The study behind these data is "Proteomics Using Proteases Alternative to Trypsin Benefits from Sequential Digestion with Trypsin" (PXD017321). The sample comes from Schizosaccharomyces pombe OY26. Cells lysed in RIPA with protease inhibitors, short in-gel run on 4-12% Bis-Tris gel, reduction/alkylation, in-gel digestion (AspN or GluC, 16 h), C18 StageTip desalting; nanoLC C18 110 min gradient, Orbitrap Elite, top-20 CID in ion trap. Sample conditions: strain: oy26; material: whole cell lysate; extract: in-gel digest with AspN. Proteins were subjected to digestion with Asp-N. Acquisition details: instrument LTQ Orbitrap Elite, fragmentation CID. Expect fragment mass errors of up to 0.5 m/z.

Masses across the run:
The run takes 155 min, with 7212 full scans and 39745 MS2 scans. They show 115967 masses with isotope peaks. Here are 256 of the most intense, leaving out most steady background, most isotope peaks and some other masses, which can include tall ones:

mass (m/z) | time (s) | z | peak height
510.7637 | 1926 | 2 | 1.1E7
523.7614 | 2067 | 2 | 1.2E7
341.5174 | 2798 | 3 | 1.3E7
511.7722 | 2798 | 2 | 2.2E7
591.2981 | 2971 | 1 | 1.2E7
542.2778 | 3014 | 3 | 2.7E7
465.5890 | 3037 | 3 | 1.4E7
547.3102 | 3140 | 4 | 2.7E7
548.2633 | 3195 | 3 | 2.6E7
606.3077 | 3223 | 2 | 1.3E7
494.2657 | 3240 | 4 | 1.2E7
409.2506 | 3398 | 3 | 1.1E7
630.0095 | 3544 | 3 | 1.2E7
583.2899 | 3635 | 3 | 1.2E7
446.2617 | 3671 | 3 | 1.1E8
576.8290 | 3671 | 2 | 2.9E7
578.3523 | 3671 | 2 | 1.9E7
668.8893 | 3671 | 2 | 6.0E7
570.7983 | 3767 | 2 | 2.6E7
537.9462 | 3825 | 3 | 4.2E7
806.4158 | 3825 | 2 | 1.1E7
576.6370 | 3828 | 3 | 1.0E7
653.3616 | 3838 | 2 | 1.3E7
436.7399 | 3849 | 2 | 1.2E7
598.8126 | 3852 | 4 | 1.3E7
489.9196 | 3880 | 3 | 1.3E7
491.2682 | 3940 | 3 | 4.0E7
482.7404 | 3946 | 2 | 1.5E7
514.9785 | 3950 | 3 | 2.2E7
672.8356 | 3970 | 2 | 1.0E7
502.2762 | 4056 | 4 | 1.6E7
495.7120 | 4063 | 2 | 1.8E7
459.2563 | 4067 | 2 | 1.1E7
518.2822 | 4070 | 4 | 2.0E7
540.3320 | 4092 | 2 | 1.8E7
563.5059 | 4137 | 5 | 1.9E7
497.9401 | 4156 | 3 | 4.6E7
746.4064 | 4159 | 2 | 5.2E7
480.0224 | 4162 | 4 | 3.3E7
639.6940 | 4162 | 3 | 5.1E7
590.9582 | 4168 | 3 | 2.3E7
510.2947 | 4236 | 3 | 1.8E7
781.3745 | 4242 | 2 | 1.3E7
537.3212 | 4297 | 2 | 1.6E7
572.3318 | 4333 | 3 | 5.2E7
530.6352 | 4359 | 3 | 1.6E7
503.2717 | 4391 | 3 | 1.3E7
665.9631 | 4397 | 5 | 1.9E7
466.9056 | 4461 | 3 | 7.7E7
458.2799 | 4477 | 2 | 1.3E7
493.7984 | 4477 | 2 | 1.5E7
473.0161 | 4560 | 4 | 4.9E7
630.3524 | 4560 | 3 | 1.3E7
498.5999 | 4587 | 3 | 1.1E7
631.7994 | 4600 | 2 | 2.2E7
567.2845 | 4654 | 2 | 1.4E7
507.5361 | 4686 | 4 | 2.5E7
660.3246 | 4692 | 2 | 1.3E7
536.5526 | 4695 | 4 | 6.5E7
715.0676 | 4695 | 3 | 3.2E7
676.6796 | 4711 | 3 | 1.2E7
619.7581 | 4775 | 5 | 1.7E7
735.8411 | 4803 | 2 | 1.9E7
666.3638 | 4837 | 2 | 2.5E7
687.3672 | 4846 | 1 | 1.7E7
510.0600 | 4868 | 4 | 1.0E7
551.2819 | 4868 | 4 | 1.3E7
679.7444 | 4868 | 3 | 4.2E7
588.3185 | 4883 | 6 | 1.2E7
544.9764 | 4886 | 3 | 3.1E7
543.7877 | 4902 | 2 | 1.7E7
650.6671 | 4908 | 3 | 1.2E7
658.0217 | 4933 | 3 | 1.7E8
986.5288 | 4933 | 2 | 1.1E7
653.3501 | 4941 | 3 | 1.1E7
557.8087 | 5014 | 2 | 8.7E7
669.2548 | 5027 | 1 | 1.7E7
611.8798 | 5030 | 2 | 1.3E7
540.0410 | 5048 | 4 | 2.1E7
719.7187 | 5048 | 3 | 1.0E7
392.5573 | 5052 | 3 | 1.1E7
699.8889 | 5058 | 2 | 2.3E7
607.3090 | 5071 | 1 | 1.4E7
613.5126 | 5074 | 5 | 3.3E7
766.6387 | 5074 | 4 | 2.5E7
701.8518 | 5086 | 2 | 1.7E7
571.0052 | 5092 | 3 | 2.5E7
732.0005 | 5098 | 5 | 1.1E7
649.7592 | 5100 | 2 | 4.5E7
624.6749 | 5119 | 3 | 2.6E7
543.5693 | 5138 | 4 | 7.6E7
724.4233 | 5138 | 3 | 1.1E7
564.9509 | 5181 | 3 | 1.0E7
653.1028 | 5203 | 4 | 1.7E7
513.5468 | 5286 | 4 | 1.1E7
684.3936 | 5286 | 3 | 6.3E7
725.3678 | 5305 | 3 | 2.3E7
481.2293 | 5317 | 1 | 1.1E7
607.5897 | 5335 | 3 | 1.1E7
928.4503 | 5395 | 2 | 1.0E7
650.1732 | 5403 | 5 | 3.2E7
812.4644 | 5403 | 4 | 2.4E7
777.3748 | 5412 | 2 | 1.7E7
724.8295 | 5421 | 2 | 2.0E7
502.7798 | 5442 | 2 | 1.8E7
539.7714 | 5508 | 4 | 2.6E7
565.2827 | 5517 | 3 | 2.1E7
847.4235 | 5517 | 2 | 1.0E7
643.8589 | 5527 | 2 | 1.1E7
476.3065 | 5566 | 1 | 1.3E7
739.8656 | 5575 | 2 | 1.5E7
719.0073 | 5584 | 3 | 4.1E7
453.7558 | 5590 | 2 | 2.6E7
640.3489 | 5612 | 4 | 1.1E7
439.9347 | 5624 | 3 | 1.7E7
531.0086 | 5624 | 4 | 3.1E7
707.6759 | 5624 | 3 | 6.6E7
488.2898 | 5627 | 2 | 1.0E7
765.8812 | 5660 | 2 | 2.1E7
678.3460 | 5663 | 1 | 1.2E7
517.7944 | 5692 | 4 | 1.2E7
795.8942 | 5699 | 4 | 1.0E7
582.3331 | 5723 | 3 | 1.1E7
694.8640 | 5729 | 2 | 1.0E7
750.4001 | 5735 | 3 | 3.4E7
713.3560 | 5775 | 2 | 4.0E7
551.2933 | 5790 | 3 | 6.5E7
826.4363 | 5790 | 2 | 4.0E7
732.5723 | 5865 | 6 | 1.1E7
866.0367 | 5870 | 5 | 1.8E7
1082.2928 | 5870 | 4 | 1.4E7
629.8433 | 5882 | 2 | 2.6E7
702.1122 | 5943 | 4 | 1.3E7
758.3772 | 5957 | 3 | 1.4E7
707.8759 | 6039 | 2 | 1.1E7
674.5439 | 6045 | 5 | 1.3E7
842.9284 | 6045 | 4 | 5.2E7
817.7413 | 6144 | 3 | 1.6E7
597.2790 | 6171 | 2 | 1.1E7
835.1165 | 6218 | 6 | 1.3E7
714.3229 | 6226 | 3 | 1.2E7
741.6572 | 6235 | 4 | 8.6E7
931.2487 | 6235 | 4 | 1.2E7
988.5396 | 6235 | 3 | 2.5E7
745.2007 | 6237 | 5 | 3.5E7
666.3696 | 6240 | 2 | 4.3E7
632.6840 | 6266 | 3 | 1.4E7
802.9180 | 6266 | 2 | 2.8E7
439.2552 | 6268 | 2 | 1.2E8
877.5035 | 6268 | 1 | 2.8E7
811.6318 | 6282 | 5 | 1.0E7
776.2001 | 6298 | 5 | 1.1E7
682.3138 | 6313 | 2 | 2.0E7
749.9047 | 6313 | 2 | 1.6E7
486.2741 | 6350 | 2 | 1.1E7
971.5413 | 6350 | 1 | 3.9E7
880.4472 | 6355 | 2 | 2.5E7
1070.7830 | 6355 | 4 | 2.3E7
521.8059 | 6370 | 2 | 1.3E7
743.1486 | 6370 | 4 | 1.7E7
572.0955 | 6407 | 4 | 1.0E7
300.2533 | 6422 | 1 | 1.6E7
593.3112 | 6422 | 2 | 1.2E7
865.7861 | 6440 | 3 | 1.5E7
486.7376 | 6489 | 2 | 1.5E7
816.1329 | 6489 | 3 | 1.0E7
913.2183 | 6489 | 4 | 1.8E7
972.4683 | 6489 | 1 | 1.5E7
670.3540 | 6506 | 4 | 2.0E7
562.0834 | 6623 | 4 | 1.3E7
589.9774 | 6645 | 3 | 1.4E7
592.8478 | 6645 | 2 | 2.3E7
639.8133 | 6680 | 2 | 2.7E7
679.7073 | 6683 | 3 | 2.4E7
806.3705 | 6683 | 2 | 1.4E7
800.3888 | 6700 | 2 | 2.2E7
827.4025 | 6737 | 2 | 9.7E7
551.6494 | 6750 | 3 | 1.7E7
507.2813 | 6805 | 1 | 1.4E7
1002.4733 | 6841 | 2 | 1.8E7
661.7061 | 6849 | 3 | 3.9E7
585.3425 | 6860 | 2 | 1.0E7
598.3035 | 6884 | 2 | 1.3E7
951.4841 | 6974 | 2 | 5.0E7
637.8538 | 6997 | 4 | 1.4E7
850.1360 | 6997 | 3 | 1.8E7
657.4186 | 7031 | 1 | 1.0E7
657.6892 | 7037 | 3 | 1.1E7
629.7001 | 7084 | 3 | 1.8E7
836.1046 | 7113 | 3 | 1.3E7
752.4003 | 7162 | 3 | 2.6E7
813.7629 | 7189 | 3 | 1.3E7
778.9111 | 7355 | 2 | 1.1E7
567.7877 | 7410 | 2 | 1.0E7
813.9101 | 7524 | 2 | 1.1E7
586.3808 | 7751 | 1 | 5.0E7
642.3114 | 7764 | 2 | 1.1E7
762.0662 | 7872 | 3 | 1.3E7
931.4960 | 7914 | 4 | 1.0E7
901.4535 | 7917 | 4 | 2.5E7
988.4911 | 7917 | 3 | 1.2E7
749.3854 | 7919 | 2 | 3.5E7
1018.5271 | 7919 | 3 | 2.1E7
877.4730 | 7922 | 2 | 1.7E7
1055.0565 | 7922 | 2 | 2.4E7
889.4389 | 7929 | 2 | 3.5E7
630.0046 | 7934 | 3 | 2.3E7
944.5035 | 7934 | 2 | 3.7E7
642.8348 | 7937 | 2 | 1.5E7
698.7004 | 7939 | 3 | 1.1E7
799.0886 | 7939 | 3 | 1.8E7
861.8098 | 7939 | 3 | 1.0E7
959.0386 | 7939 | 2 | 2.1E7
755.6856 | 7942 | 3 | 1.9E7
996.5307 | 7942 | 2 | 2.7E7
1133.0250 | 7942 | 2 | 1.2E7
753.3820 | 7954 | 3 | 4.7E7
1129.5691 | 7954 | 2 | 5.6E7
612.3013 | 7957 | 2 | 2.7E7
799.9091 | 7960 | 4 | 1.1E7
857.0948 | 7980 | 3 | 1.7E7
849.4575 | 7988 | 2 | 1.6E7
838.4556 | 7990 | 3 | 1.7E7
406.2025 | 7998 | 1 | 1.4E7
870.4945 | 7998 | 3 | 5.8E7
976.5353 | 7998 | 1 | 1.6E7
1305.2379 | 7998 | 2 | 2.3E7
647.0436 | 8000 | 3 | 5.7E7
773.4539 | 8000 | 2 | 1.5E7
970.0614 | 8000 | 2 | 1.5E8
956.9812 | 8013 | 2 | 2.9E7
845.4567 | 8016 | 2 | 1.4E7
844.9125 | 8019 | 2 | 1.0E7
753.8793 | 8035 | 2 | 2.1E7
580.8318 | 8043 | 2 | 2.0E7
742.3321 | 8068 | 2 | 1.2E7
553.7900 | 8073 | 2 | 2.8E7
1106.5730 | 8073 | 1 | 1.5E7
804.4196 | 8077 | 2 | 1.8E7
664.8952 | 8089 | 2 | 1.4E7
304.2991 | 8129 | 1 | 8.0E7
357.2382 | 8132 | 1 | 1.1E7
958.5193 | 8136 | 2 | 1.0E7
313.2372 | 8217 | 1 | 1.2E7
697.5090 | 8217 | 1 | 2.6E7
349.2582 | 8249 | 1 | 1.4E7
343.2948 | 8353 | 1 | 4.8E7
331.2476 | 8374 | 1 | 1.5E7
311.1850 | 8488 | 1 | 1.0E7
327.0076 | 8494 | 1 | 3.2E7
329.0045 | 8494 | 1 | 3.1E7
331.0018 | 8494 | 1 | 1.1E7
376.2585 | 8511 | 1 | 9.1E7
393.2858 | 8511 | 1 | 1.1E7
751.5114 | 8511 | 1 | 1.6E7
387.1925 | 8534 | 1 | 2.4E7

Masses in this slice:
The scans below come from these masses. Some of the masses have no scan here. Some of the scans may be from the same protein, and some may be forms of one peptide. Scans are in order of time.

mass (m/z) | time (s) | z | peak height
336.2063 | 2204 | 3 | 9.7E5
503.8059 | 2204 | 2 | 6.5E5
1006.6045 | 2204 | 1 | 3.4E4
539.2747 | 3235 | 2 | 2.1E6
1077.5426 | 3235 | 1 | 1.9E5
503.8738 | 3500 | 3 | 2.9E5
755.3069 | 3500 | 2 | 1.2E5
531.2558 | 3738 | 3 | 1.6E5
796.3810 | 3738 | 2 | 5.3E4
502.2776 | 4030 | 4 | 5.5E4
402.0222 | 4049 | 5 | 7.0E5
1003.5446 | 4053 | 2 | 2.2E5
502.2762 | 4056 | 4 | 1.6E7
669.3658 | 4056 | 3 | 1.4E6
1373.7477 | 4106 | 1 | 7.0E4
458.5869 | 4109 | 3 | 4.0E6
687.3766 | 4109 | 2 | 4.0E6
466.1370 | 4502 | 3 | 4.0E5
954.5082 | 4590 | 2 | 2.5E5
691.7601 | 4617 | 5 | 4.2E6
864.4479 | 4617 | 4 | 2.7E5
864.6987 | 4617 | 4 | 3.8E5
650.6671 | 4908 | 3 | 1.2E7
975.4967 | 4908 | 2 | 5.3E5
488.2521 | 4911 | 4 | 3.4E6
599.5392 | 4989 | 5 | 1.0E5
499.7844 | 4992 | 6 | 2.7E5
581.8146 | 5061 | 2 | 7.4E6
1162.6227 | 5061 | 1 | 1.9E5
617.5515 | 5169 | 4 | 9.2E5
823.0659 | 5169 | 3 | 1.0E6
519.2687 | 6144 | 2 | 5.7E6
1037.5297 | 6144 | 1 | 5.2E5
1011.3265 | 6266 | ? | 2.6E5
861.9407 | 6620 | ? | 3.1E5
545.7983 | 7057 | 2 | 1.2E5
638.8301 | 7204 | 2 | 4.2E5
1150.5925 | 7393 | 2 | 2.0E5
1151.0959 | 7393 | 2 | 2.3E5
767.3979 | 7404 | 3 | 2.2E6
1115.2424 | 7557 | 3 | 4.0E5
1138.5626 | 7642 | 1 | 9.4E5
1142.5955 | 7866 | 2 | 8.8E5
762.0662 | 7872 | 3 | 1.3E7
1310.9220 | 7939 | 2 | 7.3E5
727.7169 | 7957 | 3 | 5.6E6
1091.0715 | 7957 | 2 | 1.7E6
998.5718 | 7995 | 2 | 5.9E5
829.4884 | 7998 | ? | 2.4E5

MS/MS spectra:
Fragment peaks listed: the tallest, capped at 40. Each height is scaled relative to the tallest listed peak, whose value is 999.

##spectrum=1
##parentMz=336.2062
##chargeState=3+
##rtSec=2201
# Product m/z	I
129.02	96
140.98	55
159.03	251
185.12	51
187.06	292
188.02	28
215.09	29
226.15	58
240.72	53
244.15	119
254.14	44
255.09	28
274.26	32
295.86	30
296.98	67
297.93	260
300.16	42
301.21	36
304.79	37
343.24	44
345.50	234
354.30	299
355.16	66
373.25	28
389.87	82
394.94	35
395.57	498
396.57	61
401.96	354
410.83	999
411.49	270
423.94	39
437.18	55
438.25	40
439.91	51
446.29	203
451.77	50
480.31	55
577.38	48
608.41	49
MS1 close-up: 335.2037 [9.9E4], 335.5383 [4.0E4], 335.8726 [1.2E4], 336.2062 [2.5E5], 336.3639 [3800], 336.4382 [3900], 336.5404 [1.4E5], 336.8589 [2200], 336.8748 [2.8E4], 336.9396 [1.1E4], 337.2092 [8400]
Best match: DAIVKHVPK
Posterior probability: 0.99
Fragment matches: y2 244.15, y3 343.24, y4 480.31, y4++ 240.72, y5 608.41, y5++ 304.79, y6++ 354.30, y7++ 410.83, y8++ 446.29, y8+++ 297.93, b2 187.06, b3 300.16, y1-H2O 129.02, a2 159.03

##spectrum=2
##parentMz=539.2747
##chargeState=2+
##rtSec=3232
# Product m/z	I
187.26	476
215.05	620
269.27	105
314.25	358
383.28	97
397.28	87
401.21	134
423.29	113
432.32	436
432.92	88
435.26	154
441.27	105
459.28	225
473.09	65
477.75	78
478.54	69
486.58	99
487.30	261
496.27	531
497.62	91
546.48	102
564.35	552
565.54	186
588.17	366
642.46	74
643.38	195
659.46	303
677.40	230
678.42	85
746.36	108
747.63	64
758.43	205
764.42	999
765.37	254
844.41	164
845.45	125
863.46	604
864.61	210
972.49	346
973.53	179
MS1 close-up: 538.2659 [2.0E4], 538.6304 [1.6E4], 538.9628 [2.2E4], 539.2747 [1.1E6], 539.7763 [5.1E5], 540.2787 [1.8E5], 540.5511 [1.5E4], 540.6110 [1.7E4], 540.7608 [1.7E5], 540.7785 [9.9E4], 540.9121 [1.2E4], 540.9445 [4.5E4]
Best match: DVVSIENSKS
Posterior probability: 0.99
Fragment matches: y4 435.26, y5 564.35, y6 677.40, y7 764.42, y8 863.46, y8++ 432.32, b2 215.05, b3 314.25, b4 401.21, b6 643.38, b8 844.41, b9 972.49, y7-H2O 746.36, y8-H2O++ 423.29, b4-H2O 383.28, b5-H2O 496.27, b9-H2O++ 477.75, a2 187.26, y5 M+1 565.54, y6 M+1 678.42, y7 M+1 765.37, y8 M+1 864.61, b9 M+1 973.53

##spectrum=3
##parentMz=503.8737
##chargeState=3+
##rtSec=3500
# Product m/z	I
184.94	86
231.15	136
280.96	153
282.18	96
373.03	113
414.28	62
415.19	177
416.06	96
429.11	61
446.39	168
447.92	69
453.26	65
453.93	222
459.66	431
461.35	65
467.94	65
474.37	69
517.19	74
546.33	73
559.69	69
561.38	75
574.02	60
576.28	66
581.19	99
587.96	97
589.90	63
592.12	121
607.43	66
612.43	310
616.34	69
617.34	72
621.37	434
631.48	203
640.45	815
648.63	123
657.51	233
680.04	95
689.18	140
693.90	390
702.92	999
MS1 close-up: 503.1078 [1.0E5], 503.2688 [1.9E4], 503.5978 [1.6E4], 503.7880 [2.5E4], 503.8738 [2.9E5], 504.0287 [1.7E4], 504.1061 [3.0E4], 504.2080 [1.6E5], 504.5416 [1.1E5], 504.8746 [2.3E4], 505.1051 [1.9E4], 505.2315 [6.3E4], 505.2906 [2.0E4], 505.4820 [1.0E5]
Best match: DDTQIHSHFC(cam)YS
Posterior probability: 0.99
Fragment matches: y3 429.11, y4 576.28, y9++ 589.90, y10++ 640.45, b2 231.15, b8++ 467.94, b10++ 621.37, b11++ 702.92, y10-H2O++ 631.48, b10-H2O++ 612.43, b11-H2O++ 693.90

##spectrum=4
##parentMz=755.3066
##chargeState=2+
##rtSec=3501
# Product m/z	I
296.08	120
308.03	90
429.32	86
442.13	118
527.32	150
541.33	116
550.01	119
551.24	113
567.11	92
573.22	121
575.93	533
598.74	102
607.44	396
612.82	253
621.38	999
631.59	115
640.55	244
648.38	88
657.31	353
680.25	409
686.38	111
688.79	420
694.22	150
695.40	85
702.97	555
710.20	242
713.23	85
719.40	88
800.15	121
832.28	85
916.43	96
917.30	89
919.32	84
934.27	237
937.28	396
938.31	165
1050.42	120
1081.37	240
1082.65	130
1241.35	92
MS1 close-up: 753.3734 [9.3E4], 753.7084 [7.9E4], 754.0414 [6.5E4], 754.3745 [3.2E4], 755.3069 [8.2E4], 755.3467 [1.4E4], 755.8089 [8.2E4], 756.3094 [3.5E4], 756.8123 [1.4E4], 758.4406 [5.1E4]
The same neutral mass as scan 3, in a different charge state and at about the same time. The peaks in common include scan 3's b10++, b11++ and y4.
Best match: DDTQIHSHFC(cam)YS
Posterior probability: 0.99
Fragment matches: y4 575.93, y5 713.23, y6 800.15, y7 937.28, y8 1050.42, b5 573.22, b6 710.20, b8 934.27, b9 1081.37, b9++ 541.33, b10 1241.35, b10++ 621.38, b11++ 702.97, y7-H2O 919.32, y11-H2O++ 688.79, b4-H2O 442.13, b8-H2O 916.43, y7 M+1 938.31

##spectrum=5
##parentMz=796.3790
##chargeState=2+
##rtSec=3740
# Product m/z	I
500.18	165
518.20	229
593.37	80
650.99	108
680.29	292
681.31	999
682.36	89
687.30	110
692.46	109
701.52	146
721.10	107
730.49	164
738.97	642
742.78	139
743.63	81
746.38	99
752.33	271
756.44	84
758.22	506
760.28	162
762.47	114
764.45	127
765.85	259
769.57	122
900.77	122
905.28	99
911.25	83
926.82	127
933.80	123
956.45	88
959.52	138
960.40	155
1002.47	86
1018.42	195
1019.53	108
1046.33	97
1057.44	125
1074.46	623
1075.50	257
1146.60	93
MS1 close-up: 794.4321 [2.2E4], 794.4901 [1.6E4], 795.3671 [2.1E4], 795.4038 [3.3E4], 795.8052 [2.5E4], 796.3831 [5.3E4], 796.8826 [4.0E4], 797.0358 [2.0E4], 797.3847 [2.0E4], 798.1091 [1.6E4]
Best match: DC(cam)GLKTRGWPETTA
Posterior probability: 0.99
Fragment matches: y5 518.20, y9 1018.42, y10 1146.60, y13++ 738.97, b9 1074.46, y5-H2O 500.18, b9-NH3 1057.44, y9 M+1 1019.53, b9 M+1 1075.50

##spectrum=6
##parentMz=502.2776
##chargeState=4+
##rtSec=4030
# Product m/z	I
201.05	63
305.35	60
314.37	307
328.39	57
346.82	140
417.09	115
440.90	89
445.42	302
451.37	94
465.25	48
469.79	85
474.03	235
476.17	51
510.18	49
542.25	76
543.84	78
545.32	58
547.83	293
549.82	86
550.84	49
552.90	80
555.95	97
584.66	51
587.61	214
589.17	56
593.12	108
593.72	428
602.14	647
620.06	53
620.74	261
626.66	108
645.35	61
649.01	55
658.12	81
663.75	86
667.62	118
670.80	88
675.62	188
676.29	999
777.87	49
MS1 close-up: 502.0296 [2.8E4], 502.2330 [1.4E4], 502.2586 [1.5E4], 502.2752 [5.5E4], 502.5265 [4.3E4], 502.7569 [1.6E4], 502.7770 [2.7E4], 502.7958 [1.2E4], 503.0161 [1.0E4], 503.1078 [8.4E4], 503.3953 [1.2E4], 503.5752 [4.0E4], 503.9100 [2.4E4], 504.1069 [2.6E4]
Best match: DIHSPRVPPVSEFKERI
Posterior probability: 0.99
Fragment matches: y3 417.09, y4 545.32, y5++ 346.82, y9++ 552.90, y14+++ 547.83, b10++ 549.82, b12++ 658.12, y9-H2O++ 543.84, b12-H2O++ 649.01, a2 201.05, b11++ or y15+++ 593.72

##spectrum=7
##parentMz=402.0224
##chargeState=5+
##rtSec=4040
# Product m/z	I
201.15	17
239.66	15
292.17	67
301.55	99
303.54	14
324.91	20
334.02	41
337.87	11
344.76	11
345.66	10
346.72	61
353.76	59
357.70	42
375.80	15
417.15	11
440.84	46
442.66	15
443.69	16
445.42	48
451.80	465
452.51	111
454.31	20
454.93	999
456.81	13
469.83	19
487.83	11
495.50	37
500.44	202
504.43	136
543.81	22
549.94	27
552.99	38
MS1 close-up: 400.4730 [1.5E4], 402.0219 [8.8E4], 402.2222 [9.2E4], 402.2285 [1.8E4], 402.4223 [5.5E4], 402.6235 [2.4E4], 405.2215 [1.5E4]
Same neutral mass as scan 6, in a different charge state and at about the same time. The peaks in common include that scan's b10++, y5++ and y9++.
Best match: DIHSPRVPPVSEFKERI
Posterior probability: 0.99
Fragment matches: y5++ 346.72, y7++ 454.93, y8++ 504.43, y9++ 552.99, b6++ 353.76, b8++ 451.80, b8+++ 301.55, b9++ 500.44, b10++ 549.94

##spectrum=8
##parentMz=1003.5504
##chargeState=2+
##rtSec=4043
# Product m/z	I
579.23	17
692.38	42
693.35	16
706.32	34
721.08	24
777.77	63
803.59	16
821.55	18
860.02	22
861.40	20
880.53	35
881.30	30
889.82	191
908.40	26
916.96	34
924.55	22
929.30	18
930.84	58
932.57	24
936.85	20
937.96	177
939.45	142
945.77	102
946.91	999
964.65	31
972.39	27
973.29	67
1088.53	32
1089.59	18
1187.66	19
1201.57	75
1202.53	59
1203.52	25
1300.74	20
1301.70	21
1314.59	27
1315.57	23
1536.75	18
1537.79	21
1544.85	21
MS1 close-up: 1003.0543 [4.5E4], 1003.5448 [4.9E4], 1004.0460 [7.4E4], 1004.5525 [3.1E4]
Best match: DIHSPRVPPVSEFKERI
Posterior probability: 0.90
Fragment matches: y5 692.38, y7 908.40, y10 1201.57, y15++ 889.82, y16++ 945.77, b6 706.32, b12 1314.59, b16++ 937.96, y13-NH3 1536.75, y15-H2O++ 880.53, y5 M+1 693.35, y10 M+1 1202.53, b12 M+1 1315.57, y13-NH3 M+1 1537.79

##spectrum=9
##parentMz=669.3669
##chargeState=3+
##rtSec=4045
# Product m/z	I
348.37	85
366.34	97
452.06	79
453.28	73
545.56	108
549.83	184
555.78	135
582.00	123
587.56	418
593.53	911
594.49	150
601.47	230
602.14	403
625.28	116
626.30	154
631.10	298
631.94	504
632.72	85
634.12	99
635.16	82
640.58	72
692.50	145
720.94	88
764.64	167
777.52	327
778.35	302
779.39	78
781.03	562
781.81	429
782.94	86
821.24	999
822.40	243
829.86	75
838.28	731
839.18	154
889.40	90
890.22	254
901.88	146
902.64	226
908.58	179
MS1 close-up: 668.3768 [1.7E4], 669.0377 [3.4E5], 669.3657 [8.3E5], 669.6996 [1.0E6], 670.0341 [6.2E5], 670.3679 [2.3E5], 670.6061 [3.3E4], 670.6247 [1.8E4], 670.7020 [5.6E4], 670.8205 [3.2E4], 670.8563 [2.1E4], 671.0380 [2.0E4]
Best match: DIHSPRVPPVSEFKERI
Posterior probability: 0.99
Fragment matches: y4 545.56, y5 692.50, y7 908.58, y10++ 601.47, y13++ 777.52, y14++ 821.24, b3 366.34, b8 902.64, b8++ 452.06, b10++ 549.83, b11++ or y15+++ 593.53

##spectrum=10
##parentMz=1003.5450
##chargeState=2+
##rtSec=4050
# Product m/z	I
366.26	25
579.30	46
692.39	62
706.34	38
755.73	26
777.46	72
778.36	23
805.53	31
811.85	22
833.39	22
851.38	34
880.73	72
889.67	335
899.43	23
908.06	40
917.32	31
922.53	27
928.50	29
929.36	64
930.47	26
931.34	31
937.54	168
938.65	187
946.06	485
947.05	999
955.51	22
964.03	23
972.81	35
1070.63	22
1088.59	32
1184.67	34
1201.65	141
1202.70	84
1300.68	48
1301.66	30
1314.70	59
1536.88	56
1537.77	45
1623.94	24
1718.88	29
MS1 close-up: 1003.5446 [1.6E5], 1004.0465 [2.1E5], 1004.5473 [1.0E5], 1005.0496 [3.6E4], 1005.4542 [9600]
Same precursor as scan 8 and at about the same time. Shared peaks include that scan's b6, b12, y5, y10, y15++ and y16++.
Best match: DIHSPRVPPVSEFKERI
Posterior probability: 0.99
Fragment matches: y5 692.39, y10 1201.65, y11 1300.68, y15++ 889.67, y16++ 946.06, b3 366.26, b6 706.34, b7 805.53, b12 1314.70, b15 1718.88, y10-NH3 1184.67, y13-NH3 1536.88, y14-NH3 1623.94, a10 1070.63, y10 M+1 1202.70, y11 M+1 1301.66, y13-NH3 M+1 1537.77

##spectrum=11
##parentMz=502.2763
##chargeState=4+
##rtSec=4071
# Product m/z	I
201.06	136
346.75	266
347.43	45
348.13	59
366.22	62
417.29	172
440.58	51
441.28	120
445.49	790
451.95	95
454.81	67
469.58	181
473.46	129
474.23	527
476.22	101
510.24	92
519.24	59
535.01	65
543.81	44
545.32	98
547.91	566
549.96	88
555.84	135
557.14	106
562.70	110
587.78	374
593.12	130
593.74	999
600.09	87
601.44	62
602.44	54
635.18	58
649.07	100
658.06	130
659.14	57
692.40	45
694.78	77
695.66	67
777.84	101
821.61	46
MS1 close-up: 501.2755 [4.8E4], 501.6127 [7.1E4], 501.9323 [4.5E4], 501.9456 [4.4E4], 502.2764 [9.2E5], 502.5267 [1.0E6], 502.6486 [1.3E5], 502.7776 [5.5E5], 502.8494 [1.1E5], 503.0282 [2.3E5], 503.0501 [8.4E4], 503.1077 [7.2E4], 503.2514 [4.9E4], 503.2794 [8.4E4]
The same neutral mass as scan 7, at another charge. Shared peaks include scan 7's b8++, b10++, y5++ and y7++.
Best match: DIHSPRVPPVSEFKERI
Posterior probability: 0.99
Fragment matches: y3 417.29, y4 545.32, y5 692.40, y5++ 346.75, y7++ 454.81, y10++ 601.44, y13++ 777.84, y14+++ 547.91, b3 366.22, b8++ 451.95, b10++ 549.96, b12++ 658.06, y9-H2O++ 543.81, b3-H2O 348.13, b12-H2O++ 649.07, a2 201.06, b11++ or y15+++ 593.74

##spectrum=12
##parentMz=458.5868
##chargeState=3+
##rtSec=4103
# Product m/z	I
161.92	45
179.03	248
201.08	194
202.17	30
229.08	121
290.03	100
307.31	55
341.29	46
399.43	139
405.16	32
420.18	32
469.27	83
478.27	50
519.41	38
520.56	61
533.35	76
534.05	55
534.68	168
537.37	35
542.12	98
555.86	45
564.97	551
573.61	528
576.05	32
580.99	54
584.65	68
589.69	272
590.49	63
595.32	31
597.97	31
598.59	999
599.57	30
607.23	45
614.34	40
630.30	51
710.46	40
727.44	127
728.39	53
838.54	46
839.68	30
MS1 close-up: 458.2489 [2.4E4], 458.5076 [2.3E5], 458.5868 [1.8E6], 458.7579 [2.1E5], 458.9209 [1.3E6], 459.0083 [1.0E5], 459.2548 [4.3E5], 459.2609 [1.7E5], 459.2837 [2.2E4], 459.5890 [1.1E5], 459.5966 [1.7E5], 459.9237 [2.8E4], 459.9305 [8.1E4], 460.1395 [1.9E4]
Best match: DLEKAGIKVIQC(cam)
Posterior probability: 0.99
Fragment matches: y1 179.03, y2 307.31, y3 420.18, y4 519.41, y10++ 573.61, b2 229.08, b6 614.34, b7 727.44, b10++ 534.68, b11++ 598.59, b11+++ 399.43, y2-NH3 290.03, a2 201.08, b7 M+1 728.39

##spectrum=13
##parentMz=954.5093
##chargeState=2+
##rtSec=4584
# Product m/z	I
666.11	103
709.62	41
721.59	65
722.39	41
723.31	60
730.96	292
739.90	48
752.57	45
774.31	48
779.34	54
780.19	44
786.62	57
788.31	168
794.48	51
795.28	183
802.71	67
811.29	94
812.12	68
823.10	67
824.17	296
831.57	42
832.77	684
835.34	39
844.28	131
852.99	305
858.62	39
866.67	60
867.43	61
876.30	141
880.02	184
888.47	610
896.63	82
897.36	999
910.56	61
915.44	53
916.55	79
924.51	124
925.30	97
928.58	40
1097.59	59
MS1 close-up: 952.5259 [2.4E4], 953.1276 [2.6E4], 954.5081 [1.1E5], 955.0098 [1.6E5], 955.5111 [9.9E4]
Best match: DEPALREGLPLRRAEW
Posterior probability: 0.80
Also possible: other [0.20]
Fragment matches: y9 1097.59, y14++ 832.77, y15++ 897.36, b7 811.29, y7-NH3 910.56, b7-NH3 794.48

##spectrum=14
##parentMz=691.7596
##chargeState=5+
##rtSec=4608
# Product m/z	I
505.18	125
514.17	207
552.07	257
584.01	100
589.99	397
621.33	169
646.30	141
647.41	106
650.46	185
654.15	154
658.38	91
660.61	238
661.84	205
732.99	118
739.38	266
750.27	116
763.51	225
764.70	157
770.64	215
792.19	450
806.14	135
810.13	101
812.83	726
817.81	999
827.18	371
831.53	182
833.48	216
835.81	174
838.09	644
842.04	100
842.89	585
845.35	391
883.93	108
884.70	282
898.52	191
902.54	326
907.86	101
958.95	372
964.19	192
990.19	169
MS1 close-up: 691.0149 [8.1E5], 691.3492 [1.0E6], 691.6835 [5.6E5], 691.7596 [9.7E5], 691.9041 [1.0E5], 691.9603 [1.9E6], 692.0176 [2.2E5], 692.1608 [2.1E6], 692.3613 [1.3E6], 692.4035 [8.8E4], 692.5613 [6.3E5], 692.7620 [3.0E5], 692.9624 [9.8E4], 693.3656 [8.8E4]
Best match: DAIVKHVPKDHLWLNPDC(cam)GLKTRGWPETTA
Posterior probability: 0.90
Fragment matches: y15++ 845.35, y17++ 958.95, b7 763.51, b14++ 827.18, b15++ 883.93, b15+++ 589.99, b17++ 990.19, b6-H2O 646.30, b13++ or b20+++ 770.64

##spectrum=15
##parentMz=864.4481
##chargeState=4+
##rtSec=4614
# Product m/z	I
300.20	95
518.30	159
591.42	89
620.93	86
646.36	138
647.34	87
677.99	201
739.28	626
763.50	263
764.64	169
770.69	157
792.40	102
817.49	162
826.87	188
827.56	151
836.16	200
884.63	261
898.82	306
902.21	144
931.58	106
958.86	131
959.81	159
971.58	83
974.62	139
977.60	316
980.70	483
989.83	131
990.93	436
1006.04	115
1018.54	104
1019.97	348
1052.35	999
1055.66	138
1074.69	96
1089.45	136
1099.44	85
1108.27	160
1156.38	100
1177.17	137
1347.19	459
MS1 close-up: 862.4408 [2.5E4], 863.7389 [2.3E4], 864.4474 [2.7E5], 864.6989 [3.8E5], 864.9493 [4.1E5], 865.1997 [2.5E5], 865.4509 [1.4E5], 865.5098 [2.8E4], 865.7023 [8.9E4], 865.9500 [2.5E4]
Same neutral mass as scan 14, in a different charge state and at about the same time. The peaks in common include scan 14's b7, b14++ and y17++.
Best match: DAIVKHVPKDHLWLNPDC(cam)GLKTRGWPETTA
Posterior probability: 0.90
Fragment matches: y5 518.30, y9 1018.54, y16++ 902.21, y17++ 958.86, y19++ 1108.27, y19+++ 739.28, y26+++ 1019.97, b3 300.20, b7 763.50, b11++ 620.93, b14++ 826.87, b23+++ 898.82, b6-H2O 646.36, b9-NH3 971.58, b13++ or b20+++ 770.69, b7 M+1 764.64

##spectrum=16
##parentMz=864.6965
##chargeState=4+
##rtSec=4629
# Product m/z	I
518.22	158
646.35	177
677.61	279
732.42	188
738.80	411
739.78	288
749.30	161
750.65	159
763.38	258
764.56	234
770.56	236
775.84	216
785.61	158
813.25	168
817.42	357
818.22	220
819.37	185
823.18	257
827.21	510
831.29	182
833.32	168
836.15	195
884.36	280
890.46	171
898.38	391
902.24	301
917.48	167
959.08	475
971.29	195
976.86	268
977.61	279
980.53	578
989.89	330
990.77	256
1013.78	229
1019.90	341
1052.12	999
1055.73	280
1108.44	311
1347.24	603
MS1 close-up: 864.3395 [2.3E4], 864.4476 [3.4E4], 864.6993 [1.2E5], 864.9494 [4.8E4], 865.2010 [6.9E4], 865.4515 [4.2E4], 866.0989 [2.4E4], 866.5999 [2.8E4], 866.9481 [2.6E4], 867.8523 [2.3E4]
Against scan 15, the neutral mass is about 0.99 Da heavier. Shared peaks include scan 15's b7, b14++, y5, y16++, y17++, y19++ and y26+++.
Best match: DAIVKHVPKDHLWLN(deam)PDC(cam)GLKTRGWPETTA
Posterior probability: 0.80
Also possible: other [0.20]
Fragment matches: y5 518.22, y8 917.48, y13++ 738.80, y16++ 902.24, y17++ 959.08, y18++ 1052.12, y19++ 1108.44, y23++ 1347.24, y26+++ 1019.90, b7 763.38, b12++ 677.61, b13++ 770.56, b14++ 827.21, b15++ 884.36, b25+++ 980.53, b27+++ 1055.73, y15-H2O++ 836.15, b6-H2O 646.35

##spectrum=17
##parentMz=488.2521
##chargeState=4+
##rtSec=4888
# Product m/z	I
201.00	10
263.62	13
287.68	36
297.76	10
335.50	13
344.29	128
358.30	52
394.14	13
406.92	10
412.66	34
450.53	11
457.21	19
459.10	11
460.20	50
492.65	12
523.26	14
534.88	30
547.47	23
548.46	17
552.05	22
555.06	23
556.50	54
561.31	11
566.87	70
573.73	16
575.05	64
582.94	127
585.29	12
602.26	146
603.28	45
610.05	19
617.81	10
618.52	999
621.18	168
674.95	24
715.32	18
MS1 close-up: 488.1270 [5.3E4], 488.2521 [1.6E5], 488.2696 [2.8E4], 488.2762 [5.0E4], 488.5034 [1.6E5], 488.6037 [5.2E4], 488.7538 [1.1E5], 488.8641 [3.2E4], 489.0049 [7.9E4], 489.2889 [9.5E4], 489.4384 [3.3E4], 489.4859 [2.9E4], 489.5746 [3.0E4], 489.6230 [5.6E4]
Best match: DLKNMIAAAREAREQYA
Posterior probability: 0.90
Fragment matches: y9++ 547.47, y10++ 582.94, y11++ 618.52, y11+++ 412.66, y12++ 674.95, b5 602.26, b6++ 358.30, b16+++ 621.18, b5 M+1 603.28

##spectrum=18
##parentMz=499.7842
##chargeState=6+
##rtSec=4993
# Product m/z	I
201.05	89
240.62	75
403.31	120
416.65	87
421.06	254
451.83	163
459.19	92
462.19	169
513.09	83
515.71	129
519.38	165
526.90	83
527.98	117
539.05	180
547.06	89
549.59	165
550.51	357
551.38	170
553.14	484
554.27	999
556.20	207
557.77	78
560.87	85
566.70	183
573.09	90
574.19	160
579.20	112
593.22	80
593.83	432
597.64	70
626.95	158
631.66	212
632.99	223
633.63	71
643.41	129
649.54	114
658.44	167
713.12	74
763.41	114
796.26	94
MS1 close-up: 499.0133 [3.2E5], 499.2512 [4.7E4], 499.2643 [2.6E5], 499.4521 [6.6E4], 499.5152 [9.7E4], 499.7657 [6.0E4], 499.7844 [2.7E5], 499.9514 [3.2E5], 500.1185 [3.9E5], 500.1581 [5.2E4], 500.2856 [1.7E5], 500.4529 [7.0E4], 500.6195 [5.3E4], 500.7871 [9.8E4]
Best match: DIHSPRVPPVSEFKERIDAIVKHVPK
Posterior probability: 0.90
Fragment matches: y4++ 240.62, y16+++ 632.99, b7++ 403.31, b8++ 451.83, b11++ 593.22, b21+++ 796.26, y4-H2O 462.19, a2 201.05, b20+++ or y20+++ 763.41

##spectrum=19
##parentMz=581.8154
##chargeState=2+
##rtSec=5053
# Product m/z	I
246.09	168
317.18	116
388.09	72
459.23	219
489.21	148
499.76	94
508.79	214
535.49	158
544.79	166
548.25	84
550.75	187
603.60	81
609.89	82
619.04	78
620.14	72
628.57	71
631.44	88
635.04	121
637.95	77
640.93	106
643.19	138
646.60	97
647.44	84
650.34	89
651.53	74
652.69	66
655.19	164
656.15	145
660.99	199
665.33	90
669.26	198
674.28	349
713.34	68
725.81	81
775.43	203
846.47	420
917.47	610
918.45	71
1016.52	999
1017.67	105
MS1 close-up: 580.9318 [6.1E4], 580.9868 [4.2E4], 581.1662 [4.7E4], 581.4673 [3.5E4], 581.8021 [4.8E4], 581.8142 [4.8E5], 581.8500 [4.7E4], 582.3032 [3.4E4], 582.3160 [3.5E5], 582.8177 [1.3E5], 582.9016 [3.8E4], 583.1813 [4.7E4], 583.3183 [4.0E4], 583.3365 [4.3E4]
Best match: DAFRLATAAVQ
Posterior probability: 0.99
Fragment matches: y2 246.09, y3 317.18, y4 388.09, y5 489.21, b6 674.28, b7 775.43, b8 846.47, b9 917.47, b9++ 459.23, b10 1016.52, b10++ 508.79, b9 M+1 918.45, b10 M+1 1017.67

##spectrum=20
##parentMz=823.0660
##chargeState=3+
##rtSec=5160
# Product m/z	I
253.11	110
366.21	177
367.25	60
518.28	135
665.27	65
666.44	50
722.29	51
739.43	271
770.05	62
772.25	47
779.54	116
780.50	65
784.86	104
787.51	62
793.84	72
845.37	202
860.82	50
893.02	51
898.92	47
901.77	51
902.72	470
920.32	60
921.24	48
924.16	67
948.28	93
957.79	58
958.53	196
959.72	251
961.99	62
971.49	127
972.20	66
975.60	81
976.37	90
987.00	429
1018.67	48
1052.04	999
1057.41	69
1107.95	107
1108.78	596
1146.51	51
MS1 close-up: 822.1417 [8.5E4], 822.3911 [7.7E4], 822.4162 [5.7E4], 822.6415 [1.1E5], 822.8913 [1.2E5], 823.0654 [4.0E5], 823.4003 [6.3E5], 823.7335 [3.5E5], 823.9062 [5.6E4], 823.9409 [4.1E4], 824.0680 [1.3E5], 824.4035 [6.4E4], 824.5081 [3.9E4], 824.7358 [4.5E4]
Against scan 5, this peptide measures about 875.43 Da heavier. Recurring here: that scan's y5, y9 and y10.
Best match: DHLWLNPDC(cam)GLKTRGWPETTA
Posterior probability: 0.90
Fragment matches: y5 518.28, y9 1018.67, y10 1146.51, y17++ 958.53, y19++ 1107.95, y20+++ 784.86, b2 253.11, b3 366.21, b5 665.27, b6 779.54, b16++ 975.60, y16-H2O++ 893.02, b3 M+1 367.25, b6 M+1 780.50

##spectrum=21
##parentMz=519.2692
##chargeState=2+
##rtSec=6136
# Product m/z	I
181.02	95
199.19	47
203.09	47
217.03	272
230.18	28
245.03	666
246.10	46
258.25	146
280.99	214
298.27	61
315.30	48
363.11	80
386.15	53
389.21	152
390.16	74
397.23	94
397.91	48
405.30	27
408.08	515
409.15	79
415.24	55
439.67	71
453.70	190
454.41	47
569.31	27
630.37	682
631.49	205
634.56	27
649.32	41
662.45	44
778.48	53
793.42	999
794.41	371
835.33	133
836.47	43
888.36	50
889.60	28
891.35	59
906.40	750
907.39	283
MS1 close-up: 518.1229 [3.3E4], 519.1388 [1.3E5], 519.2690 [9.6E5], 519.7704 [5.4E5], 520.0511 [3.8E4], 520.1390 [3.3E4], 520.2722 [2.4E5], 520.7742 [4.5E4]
Best match: DEYLKWAI
Posterior probability: 0.99
Fragment matches: y2 203.09, y3 389.21, y5 630.37, y6 793.42, y6++ 397.23, b2 245.03, b3 408.08, b5 649.32, b6 835.33, b7 906.40, b7++ 453.70, b7-H2O 888.36, a2 217.03, b3 M+1 409.15, y5 M+1 631.49, y6 M+1 794.41, b6 M+1 836.47, b7 M+1 907.39

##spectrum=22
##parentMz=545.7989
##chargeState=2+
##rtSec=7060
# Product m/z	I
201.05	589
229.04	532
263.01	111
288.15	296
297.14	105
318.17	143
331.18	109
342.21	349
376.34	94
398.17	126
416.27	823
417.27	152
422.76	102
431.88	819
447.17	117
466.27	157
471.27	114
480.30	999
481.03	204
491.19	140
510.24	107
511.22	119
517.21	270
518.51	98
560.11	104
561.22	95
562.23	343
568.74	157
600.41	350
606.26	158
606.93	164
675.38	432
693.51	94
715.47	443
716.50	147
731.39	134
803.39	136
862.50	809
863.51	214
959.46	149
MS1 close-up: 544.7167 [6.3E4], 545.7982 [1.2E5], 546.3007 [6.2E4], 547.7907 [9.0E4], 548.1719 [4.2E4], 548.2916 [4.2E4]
Best match: DIFDAIQRL
Posterior probability: 0.99
Fragment matches: y2 288.15, y3 416.27, y5 600.41, y6 715.47, y7 862.50, y7++ 431.88, b2 229.04, b4 491.19, b5 562.23, b6 675.38, b7 803.39, b8 959.46, b8++ 480.30, y3-H2O 398.17, a2 201.05, y3 M+1 417.27, y6 M+1 716.50, y7 M+1 863.51

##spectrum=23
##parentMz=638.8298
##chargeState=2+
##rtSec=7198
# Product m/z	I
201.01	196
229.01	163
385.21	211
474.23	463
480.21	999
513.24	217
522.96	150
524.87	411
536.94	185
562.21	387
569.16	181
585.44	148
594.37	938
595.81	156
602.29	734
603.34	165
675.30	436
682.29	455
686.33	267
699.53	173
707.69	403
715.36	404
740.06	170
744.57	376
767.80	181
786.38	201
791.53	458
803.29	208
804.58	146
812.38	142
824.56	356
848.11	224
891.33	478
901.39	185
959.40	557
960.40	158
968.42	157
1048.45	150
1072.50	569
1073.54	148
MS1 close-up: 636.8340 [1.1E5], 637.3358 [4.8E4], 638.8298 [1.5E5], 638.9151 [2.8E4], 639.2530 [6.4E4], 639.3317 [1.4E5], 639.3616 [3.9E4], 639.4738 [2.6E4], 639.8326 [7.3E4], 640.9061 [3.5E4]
Compared with scan 22, this peptide measures about 186.06 Da heavier. The peaks in common include that scan's b2, b5, b6, b7, b8 and b8++. Shifted by that mass: that scan's y2 to 474.23 (y4 here), y3 to 602.29 (y5 here), y5 to 786.38 (y7 here), y6 to 901.39 (y8 here), y7 to 1048.45 (y9 here).
Best match: DIFDAIQRLDA
Posterior probability: 0.99
Fragment matches: y4 474.23, y5 602.29, y6 715.36, y7 786.38, y8 901.39, y9 1048.45, y9++ 524.87, b2 229.01, b5 562.21, b6 675.30, b7 803.29, b8 959.40, b8++ 480.21, b9 1072.50, b9++ 536.94, b10++ 594.37, a2 201.01, y5 M+1 603.34, b8 M+1 960.40, b9 M+1 1073.54

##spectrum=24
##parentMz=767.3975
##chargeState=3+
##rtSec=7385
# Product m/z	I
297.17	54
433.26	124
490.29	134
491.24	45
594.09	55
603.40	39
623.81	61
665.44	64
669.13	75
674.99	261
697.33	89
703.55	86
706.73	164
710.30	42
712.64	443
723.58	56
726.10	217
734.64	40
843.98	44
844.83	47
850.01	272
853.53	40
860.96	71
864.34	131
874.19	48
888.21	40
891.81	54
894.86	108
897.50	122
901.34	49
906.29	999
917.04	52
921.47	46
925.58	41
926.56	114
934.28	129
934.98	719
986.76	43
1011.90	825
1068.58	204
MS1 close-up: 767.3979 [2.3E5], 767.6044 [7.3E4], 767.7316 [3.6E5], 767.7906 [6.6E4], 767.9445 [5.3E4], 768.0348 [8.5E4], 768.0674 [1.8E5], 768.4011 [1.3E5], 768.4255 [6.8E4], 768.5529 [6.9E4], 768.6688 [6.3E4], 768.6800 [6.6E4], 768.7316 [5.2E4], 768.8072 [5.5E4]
Best match: DM(ox)KLLNVLSRYTSC(cam)IGPGLF
Posterior probability: 0.90
Fragment matches: y4 433.26, y5 490.29, y6 603.40, b10++ 594.09, b12++ 726.10, b15++ 906.29, b18++ 1011.90, b18+++ 674.99, b19+++ 712.64, b8-NH3 926.56, y5 M+1 491.24

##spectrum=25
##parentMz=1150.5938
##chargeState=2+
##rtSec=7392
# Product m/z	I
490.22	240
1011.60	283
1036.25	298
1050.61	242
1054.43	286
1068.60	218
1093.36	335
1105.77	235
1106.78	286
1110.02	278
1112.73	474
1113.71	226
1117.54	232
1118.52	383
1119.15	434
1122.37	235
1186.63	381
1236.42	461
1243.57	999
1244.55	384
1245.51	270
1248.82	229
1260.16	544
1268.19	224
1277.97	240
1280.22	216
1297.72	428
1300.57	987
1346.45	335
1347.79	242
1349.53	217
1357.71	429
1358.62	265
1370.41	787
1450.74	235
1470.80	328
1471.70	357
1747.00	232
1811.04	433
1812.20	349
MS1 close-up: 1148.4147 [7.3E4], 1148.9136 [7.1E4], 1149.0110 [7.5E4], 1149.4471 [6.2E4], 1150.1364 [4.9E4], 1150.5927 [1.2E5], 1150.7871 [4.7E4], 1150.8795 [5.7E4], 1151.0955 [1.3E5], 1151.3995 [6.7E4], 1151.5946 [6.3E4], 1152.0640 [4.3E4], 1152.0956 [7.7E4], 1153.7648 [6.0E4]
Best match: DM(ox)KLLNVLSRYTSC(cam)IGPGLF
Posterior probability: 0.90
Fragment matches: y5 490.22, y12 1357.71, y13 1470.80, y19++ 1093.36, b10 1186.63, b11 1349.53, b12 1450.74, b15 1811.04, b18++ 1011.60, y12 M+1 1358.62, y13 M+1 1471.70, b15 M+1 1812.20

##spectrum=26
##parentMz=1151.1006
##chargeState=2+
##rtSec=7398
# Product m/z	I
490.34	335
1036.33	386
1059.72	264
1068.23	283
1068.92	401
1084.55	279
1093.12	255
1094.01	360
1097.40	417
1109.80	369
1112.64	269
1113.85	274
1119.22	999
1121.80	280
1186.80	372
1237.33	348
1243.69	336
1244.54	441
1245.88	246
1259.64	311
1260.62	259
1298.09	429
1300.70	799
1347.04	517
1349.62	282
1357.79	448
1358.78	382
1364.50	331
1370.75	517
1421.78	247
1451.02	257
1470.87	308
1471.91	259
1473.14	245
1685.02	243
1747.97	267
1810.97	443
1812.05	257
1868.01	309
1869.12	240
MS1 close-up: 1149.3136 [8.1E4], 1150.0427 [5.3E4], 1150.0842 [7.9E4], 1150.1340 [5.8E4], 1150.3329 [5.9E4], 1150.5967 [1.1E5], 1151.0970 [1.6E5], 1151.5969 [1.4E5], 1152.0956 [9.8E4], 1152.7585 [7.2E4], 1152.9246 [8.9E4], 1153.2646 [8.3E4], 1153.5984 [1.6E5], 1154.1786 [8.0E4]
Best match: DM(ox)KLLNVLSRYTSC(cam)IGPGLF isolated at M+1
Posterior probability: 0.90
Fragment matches: y5 490.34, y12 1357.79, y13 1470.87, y19++ 1093.12, b10 1186.80, b11 1349.62, b12 1451.02, b15 1810.97, b16 1868.01, b19++ 1068.23, y12 M+1 1358.78, y13 M+1 1471.91, b15 M+1 1812.05, b16 M+1 1869.12

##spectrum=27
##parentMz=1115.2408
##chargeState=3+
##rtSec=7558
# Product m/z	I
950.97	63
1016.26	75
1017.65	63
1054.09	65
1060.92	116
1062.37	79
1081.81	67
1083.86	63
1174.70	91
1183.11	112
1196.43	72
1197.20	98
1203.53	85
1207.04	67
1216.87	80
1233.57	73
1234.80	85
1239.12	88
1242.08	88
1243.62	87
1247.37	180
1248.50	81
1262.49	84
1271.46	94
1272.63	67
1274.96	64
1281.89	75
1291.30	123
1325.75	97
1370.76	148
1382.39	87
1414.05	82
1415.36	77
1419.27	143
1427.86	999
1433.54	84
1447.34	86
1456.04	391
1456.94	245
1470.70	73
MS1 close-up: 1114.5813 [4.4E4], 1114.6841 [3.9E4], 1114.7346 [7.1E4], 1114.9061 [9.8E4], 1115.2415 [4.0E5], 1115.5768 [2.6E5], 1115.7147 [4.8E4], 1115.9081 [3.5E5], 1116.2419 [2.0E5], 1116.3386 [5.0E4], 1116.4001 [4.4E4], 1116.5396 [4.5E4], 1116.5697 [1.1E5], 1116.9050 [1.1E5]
Best match: DVVSIENSKSDMKLLNVLSRYTSC(cam)IGPGLF isolated at M+1
Posterior probability: 0.85
Also possible: other [0.15]
Fragment matches: y13 1470.70, y25++ 1415.36, b11 1174.70, b13 1433.54, b22++ 1247.37, b24++ 1370.76, b26++ 1456.04

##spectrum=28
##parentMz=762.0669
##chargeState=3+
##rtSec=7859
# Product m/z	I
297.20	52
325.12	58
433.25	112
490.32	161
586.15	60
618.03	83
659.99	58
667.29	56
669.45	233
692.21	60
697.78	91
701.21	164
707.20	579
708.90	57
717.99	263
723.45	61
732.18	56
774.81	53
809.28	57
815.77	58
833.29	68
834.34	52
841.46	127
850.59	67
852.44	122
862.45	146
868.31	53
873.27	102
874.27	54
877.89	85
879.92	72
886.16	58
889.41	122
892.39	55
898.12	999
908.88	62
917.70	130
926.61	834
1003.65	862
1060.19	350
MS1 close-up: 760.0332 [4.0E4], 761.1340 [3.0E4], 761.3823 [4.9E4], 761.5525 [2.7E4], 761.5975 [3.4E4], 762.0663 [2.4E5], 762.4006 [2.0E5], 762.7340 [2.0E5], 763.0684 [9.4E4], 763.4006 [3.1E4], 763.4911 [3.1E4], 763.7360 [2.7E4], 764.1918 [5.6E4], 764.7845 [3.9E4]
Compared with scan 24, the neutral mass is about 15.99 Da lighter. Recurring here: scan 24's y4 and y5. Moved by the same mass, divided by the ion's charge: scan 24's b10++ to 586.15, b12++ to 717.99, b15++ to 898.12, b18++ to 1003.65, b18+++ to 669.45.
Best match: DMKLLNVLSRYTSC(cam)IGPGLF
Posterior probability: 0.90
Fragment matches: y4 433.25, y5 490.32, y8 850.59, b10++ 586.15, b11++ 667.29, b12++ 717.99, b14++ 841.46, b15++ 898.12, b16++ 926.61, b16+++ 618.03, b18++ 1003.65, b18+++ 669.45, b19++ 1060.19, b19+++ 707.20, b12-H2O++ 708.90, b16-H2O++ 917.70, b15-H2O++ or b15-NH3++ 889.41

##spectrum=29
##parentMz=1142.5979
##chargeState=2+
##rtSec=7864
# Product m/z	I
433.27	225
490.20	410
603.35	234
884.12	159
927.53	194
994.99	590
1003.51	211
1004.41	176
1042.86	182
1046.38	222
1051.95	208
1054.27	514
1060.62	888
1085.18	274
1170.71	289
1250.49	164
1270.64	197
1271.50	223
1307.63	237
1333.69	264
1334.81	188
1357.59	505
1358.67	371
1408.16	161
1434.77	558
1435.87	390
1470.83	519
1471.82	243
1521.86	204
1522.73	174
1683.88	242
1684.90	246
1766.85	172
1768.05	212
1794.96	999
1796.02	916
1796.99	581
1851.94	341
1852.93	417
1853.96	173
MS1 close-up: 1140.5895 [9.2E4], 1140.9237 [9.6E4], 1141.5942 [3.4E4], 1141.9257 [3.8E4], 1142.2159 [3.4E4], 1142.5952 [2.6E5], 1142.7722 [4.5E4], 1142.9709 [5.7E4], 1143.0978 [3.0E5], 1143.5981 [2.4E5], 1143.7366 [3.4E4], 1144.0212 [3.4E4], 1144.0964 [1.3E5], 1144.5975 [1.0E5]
Same neutral mass as scan 28, in a different charge state and at about the same time. Shared peaks include scan 28's b18++, y4 and y5.
Best match: DMKLLNVLSRYTSC(cam)IGPGLF
Posterior probability: 0.99
Fragment matches: y4 433.27, y5 490.20, y6 603.35, y11 1270.64, y12 1357.59, y13 1470.83, y15 1683.88, y16 1796.99, y19++ 1085.18, b8 927.53, b10 1170.71, b11 1333.69, b12 1434.77, b13 1521.86, b15 1794.96, b16 1851.94, b18++ 1003.51, b11 M+1 1334.81, y12 M+1 1358.67, b12 M+1 1435.87, y13 M+1 1471.82, b13 M+1 1522.73, y15 M+1 1684.90, b15 M+1 1796.02, b16 M+1 1852.93

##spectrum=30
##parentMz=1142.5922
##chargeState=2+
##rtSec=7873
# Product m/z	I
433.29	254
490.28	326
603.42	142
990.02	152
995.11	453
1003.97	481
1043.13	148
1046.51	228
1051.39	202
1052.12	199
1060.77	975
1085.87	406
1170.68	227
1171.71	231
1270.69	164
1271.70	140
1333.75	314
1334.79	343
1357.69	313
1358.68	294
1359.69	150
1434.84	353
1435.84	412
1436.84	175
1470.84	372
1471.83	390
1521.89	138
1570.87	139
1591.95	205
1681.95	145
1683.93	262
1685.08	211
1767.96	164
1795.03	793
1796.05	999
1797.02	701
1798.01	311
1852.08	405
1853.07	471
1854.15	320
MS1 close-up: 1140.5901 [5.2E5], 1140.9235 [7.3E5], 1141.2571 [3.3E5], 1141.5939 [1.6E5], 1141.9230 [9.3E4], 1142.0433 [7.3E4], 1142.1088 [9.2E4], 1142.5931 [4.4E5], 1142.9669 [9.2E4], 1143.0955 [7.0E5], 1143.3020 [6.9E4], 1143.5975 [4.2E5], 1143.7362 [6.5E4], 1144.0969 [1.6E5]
The same precursor as scan 29 and at about the same time. Shared peaks include that scan's y4, y5, y6, y11, y12, y13, y15 and y16.
Best match: DMKLLNVLSRYTSC(cam)IGPGLF
Posterior probability: 0.99
Fragment matches: y4 433.29, y5 490.28, y6 603.42, y11 1270.69, y12 1357.69, y13 1470.84, y15 1683.93, y16 1797.02, b10 1170.68, b11 1333.75, b12 1434.84, b13 1521.89, b14 1681.95, b15 1795.03, b16 1852.08, y11 M+1 1271.70, y12 M+1 1358.68, y13 M+1 1471.83, y15 M+1 1685.08, b15 M+1 1796.05, y16 M+1 1798.01, b16 M+1 1853.07

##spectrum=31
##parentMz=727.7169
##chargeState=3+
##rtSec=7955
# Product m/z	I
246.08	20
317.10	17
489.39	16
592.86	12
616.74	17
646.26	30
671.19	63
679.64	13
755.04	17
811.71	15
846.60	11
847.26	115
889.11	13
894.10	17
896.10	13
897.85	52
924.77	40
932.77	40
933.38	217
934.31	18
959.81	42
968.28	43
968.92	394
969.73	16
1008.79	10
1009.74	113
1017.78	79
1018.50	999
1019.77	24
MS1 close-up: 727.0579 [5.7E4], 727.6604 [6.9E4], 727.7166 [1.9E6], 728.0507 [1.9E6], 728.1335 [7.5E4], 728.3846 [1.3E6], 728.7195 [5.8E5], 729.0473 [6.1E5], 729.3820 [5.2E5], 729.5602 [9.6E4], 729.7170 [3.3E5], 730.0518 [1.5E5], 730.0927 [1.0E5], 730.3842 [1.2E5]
Best match: DEYLKWAIDAFRLATAAVQ
Posterior probability: 0.99
Fragment matches: b8 1019.77, b14++ 847.26, b15++ 897.85, b16++ 933.38, b18++ 1018.50, y17++ or b17++ 968.92

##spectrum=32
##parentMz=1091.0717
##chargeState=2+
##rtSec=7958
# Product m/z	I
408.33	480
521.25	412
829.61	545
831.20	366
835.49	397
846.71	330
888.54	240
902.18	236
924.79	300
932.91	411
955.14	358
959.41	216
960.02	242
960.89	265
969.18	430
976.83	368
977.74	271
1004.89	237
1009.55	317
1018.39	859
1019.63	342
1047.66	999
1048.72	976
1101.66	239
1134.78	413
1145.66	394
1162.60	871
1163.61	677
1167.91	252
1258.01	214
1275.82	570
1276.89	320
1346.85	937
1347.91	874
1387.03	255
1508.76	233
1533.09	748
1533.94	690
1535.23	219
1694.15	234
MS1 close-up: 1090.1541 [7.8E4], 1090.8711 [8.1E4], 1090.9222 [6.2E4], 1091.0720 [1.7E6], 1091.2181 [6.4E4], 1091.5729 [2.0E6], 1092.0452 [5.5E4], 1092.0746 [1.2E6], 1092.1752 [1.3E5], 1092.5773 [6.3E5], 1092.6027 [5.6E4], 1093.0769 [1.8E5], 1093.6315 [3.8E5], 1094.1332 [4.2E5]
Relative to scan 21, this peptide measures about 1143.60 Da heavier. The peaks in common include scan 21's b3 and b6. Moved by the same mass, divided by the ion's charge: scan 21's y2 to 1346.85 (y13 here), y3 to 1533.09 (y14 here), y6++ to 969.18 (y17++ here).
Best match: DEYLKWAIDAFRLATAAVQ
Posterior probability: 0.99
Fragment matches: y8 829.61, y9 976.83, y10 1047.66, y11 1162.60, y12 1275.82, y13 1346.85, y14 1533.09, y15++ 831.20, y17++ 969.18, b3 408.33, b4 521.25, b6 835.49, b9 1134.78, b12 1508.76, b18++ 1018.39, b7-H2O 888.54, y9 M+1 977.74, y11 M+1 1163.61, y12 M+1 1276.89, y13 M+1 1347.91, y14 M+1 1533.94

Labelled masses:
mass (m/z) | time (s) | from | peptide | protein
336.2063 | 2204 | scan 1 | DAIVKHVPK | met26
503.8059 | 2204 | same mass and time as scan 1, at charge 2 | DAIVKHVPK | met26
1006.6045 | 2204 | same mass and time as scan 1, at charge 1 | DAIVKHVPK | met26
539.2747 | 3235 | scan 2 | DVVSIENSKS | met26
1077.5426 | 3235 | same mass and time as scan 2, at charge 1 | DVVSIENSKS | met26
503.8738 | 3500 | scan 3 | DDTQIHSHFC(cam)YS | met26
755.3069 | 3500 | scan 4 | DDTQIHSHFC(cam)YS | met26
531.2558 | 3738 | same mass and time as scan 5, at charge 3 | DC(cam)GLKTRGWPETTA | met26
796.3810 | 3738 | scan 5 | DC(cam)GLKTRGWPETTA | met26
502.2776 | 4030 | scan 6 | DIHSPRVPPVSEFKERI | met26
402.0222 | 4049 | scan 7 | DIHSPRVPPVSEFKERI | met26
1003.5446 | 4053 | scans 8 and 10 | DIHSPRVPPVSEFKERI | met26
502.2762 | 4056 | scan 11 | DIHSPRVPPVSEFKERI | met26
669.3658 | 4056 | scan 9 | DIHSPRVPPVSEFKERI | met26
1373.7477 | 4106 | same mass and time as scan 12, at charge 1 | DLEKAGIKVIQC(cam) | met26
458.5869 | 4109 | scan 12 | DLEKAGIKVIQC(cam) | met26
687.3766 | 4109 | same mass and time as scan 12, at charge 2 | DLEKAGIKVIQC(cam) | met26
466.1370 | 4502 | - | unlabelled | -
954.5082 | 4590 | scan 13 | DEPALREGLPLRRAEW (uncertain) | met26, if the peptide is right
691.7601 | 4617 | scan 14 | DAIVKHVPKDHLWLNPDC(cam)GLKTRGWPETTA | met26
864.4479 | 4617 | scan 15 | DAIVKHVPKDHLWLNPDC(cam)GLKTRGWPETTA | met26
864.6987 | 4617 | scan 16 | DAIVKHVPKDHLWLN(deam)PDC(cam)GLKTRGWPETTA (uncertain) | met26, if the peptide is right
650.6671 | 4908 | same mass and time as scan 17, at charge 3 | DLKNMIAAAREAREQYA | met26
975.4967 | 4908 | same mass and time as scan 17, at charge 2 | DLKNMIAAAREAREQYA | met26
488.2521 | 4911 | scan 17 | DLKNMIAAAREAREQYA | met26
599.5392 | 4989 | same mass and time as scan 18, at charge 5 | DIHSPRVPPVSEFKERIDAIVKHVPK | met26
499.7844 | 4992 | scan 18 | DIHSPRVPPVSEFKERIDAIVKHVPK | met26
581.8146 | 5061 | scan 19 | DAFRLATAAVQ | met26
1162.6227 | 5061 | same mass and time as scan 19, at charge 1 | DAFRLATAAVQ | met26
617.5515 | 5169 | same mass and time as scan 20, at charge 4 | DHLWLNPDC(cam)GLKTRGWPETTA | met26
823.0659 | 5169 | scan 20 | DHLWLNPDC(cam)GLKTRGWPETTA | met26
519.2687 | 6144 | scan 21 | DEYLKWAI | met26
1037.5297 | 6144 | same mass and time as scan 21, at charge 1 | DEYLKWAI | met26
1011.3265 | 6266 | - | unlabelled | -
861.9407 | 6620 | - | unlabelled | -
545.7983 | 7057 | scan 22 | DIFDAIQRL | met26
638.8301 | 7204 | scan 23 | DIFDAIQRLDA | met26
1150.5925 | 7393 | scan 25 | DM(ox)KLLNVLSRYTSC(cam)IGPGLF | met26
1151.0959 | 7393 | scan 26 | DM(ox)KLLNVLSRYTSC(cam)IGPGLF isolated at M+1 | met26
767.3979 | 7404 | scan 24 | DM(ox)KLLNVLSRYTSC(cam)IGPGLF | met26
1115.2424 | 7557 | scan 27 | DVVSIENSKSDMKLLNVLSRYTSC(cam)IGPGLF isolated at M+1 | met26
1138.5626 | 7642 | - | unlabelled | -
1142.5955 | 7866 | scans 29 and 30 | DMKLLNVLSRYTSC(cam)IGPGLF | met26
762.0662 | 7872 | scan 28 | DMKLLNVLSRYTSC(cam)IGPGLF | met26
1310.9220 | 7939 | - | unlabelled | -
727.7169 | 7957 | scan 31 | DEYLKWAIDAFRLATAAVQ | met26
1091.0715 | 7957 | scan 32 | DEYLKWAIDAFRLATAAVQ | met26
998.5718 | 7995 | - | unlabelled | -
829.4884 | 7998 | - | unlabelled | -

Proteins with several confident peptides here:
- Scans 1, 2, 3, 4, 5, 6, 7, 8, 9, 10, 11, 12, 14, 15, 17, 18, 19, 20, 21, 22, 23, 24, 25, 26, 27, 28, 29, 30, 31 and 32: 17 peptides of Probable 5-methyltetrahydropteroyltriglutamate--homocysteine methyltransferase (met26, Q9UT19). These scans cover residues 598-609, 626-656 and 660-764 of its 764 residues. Scans 13 and 16 may belong here too.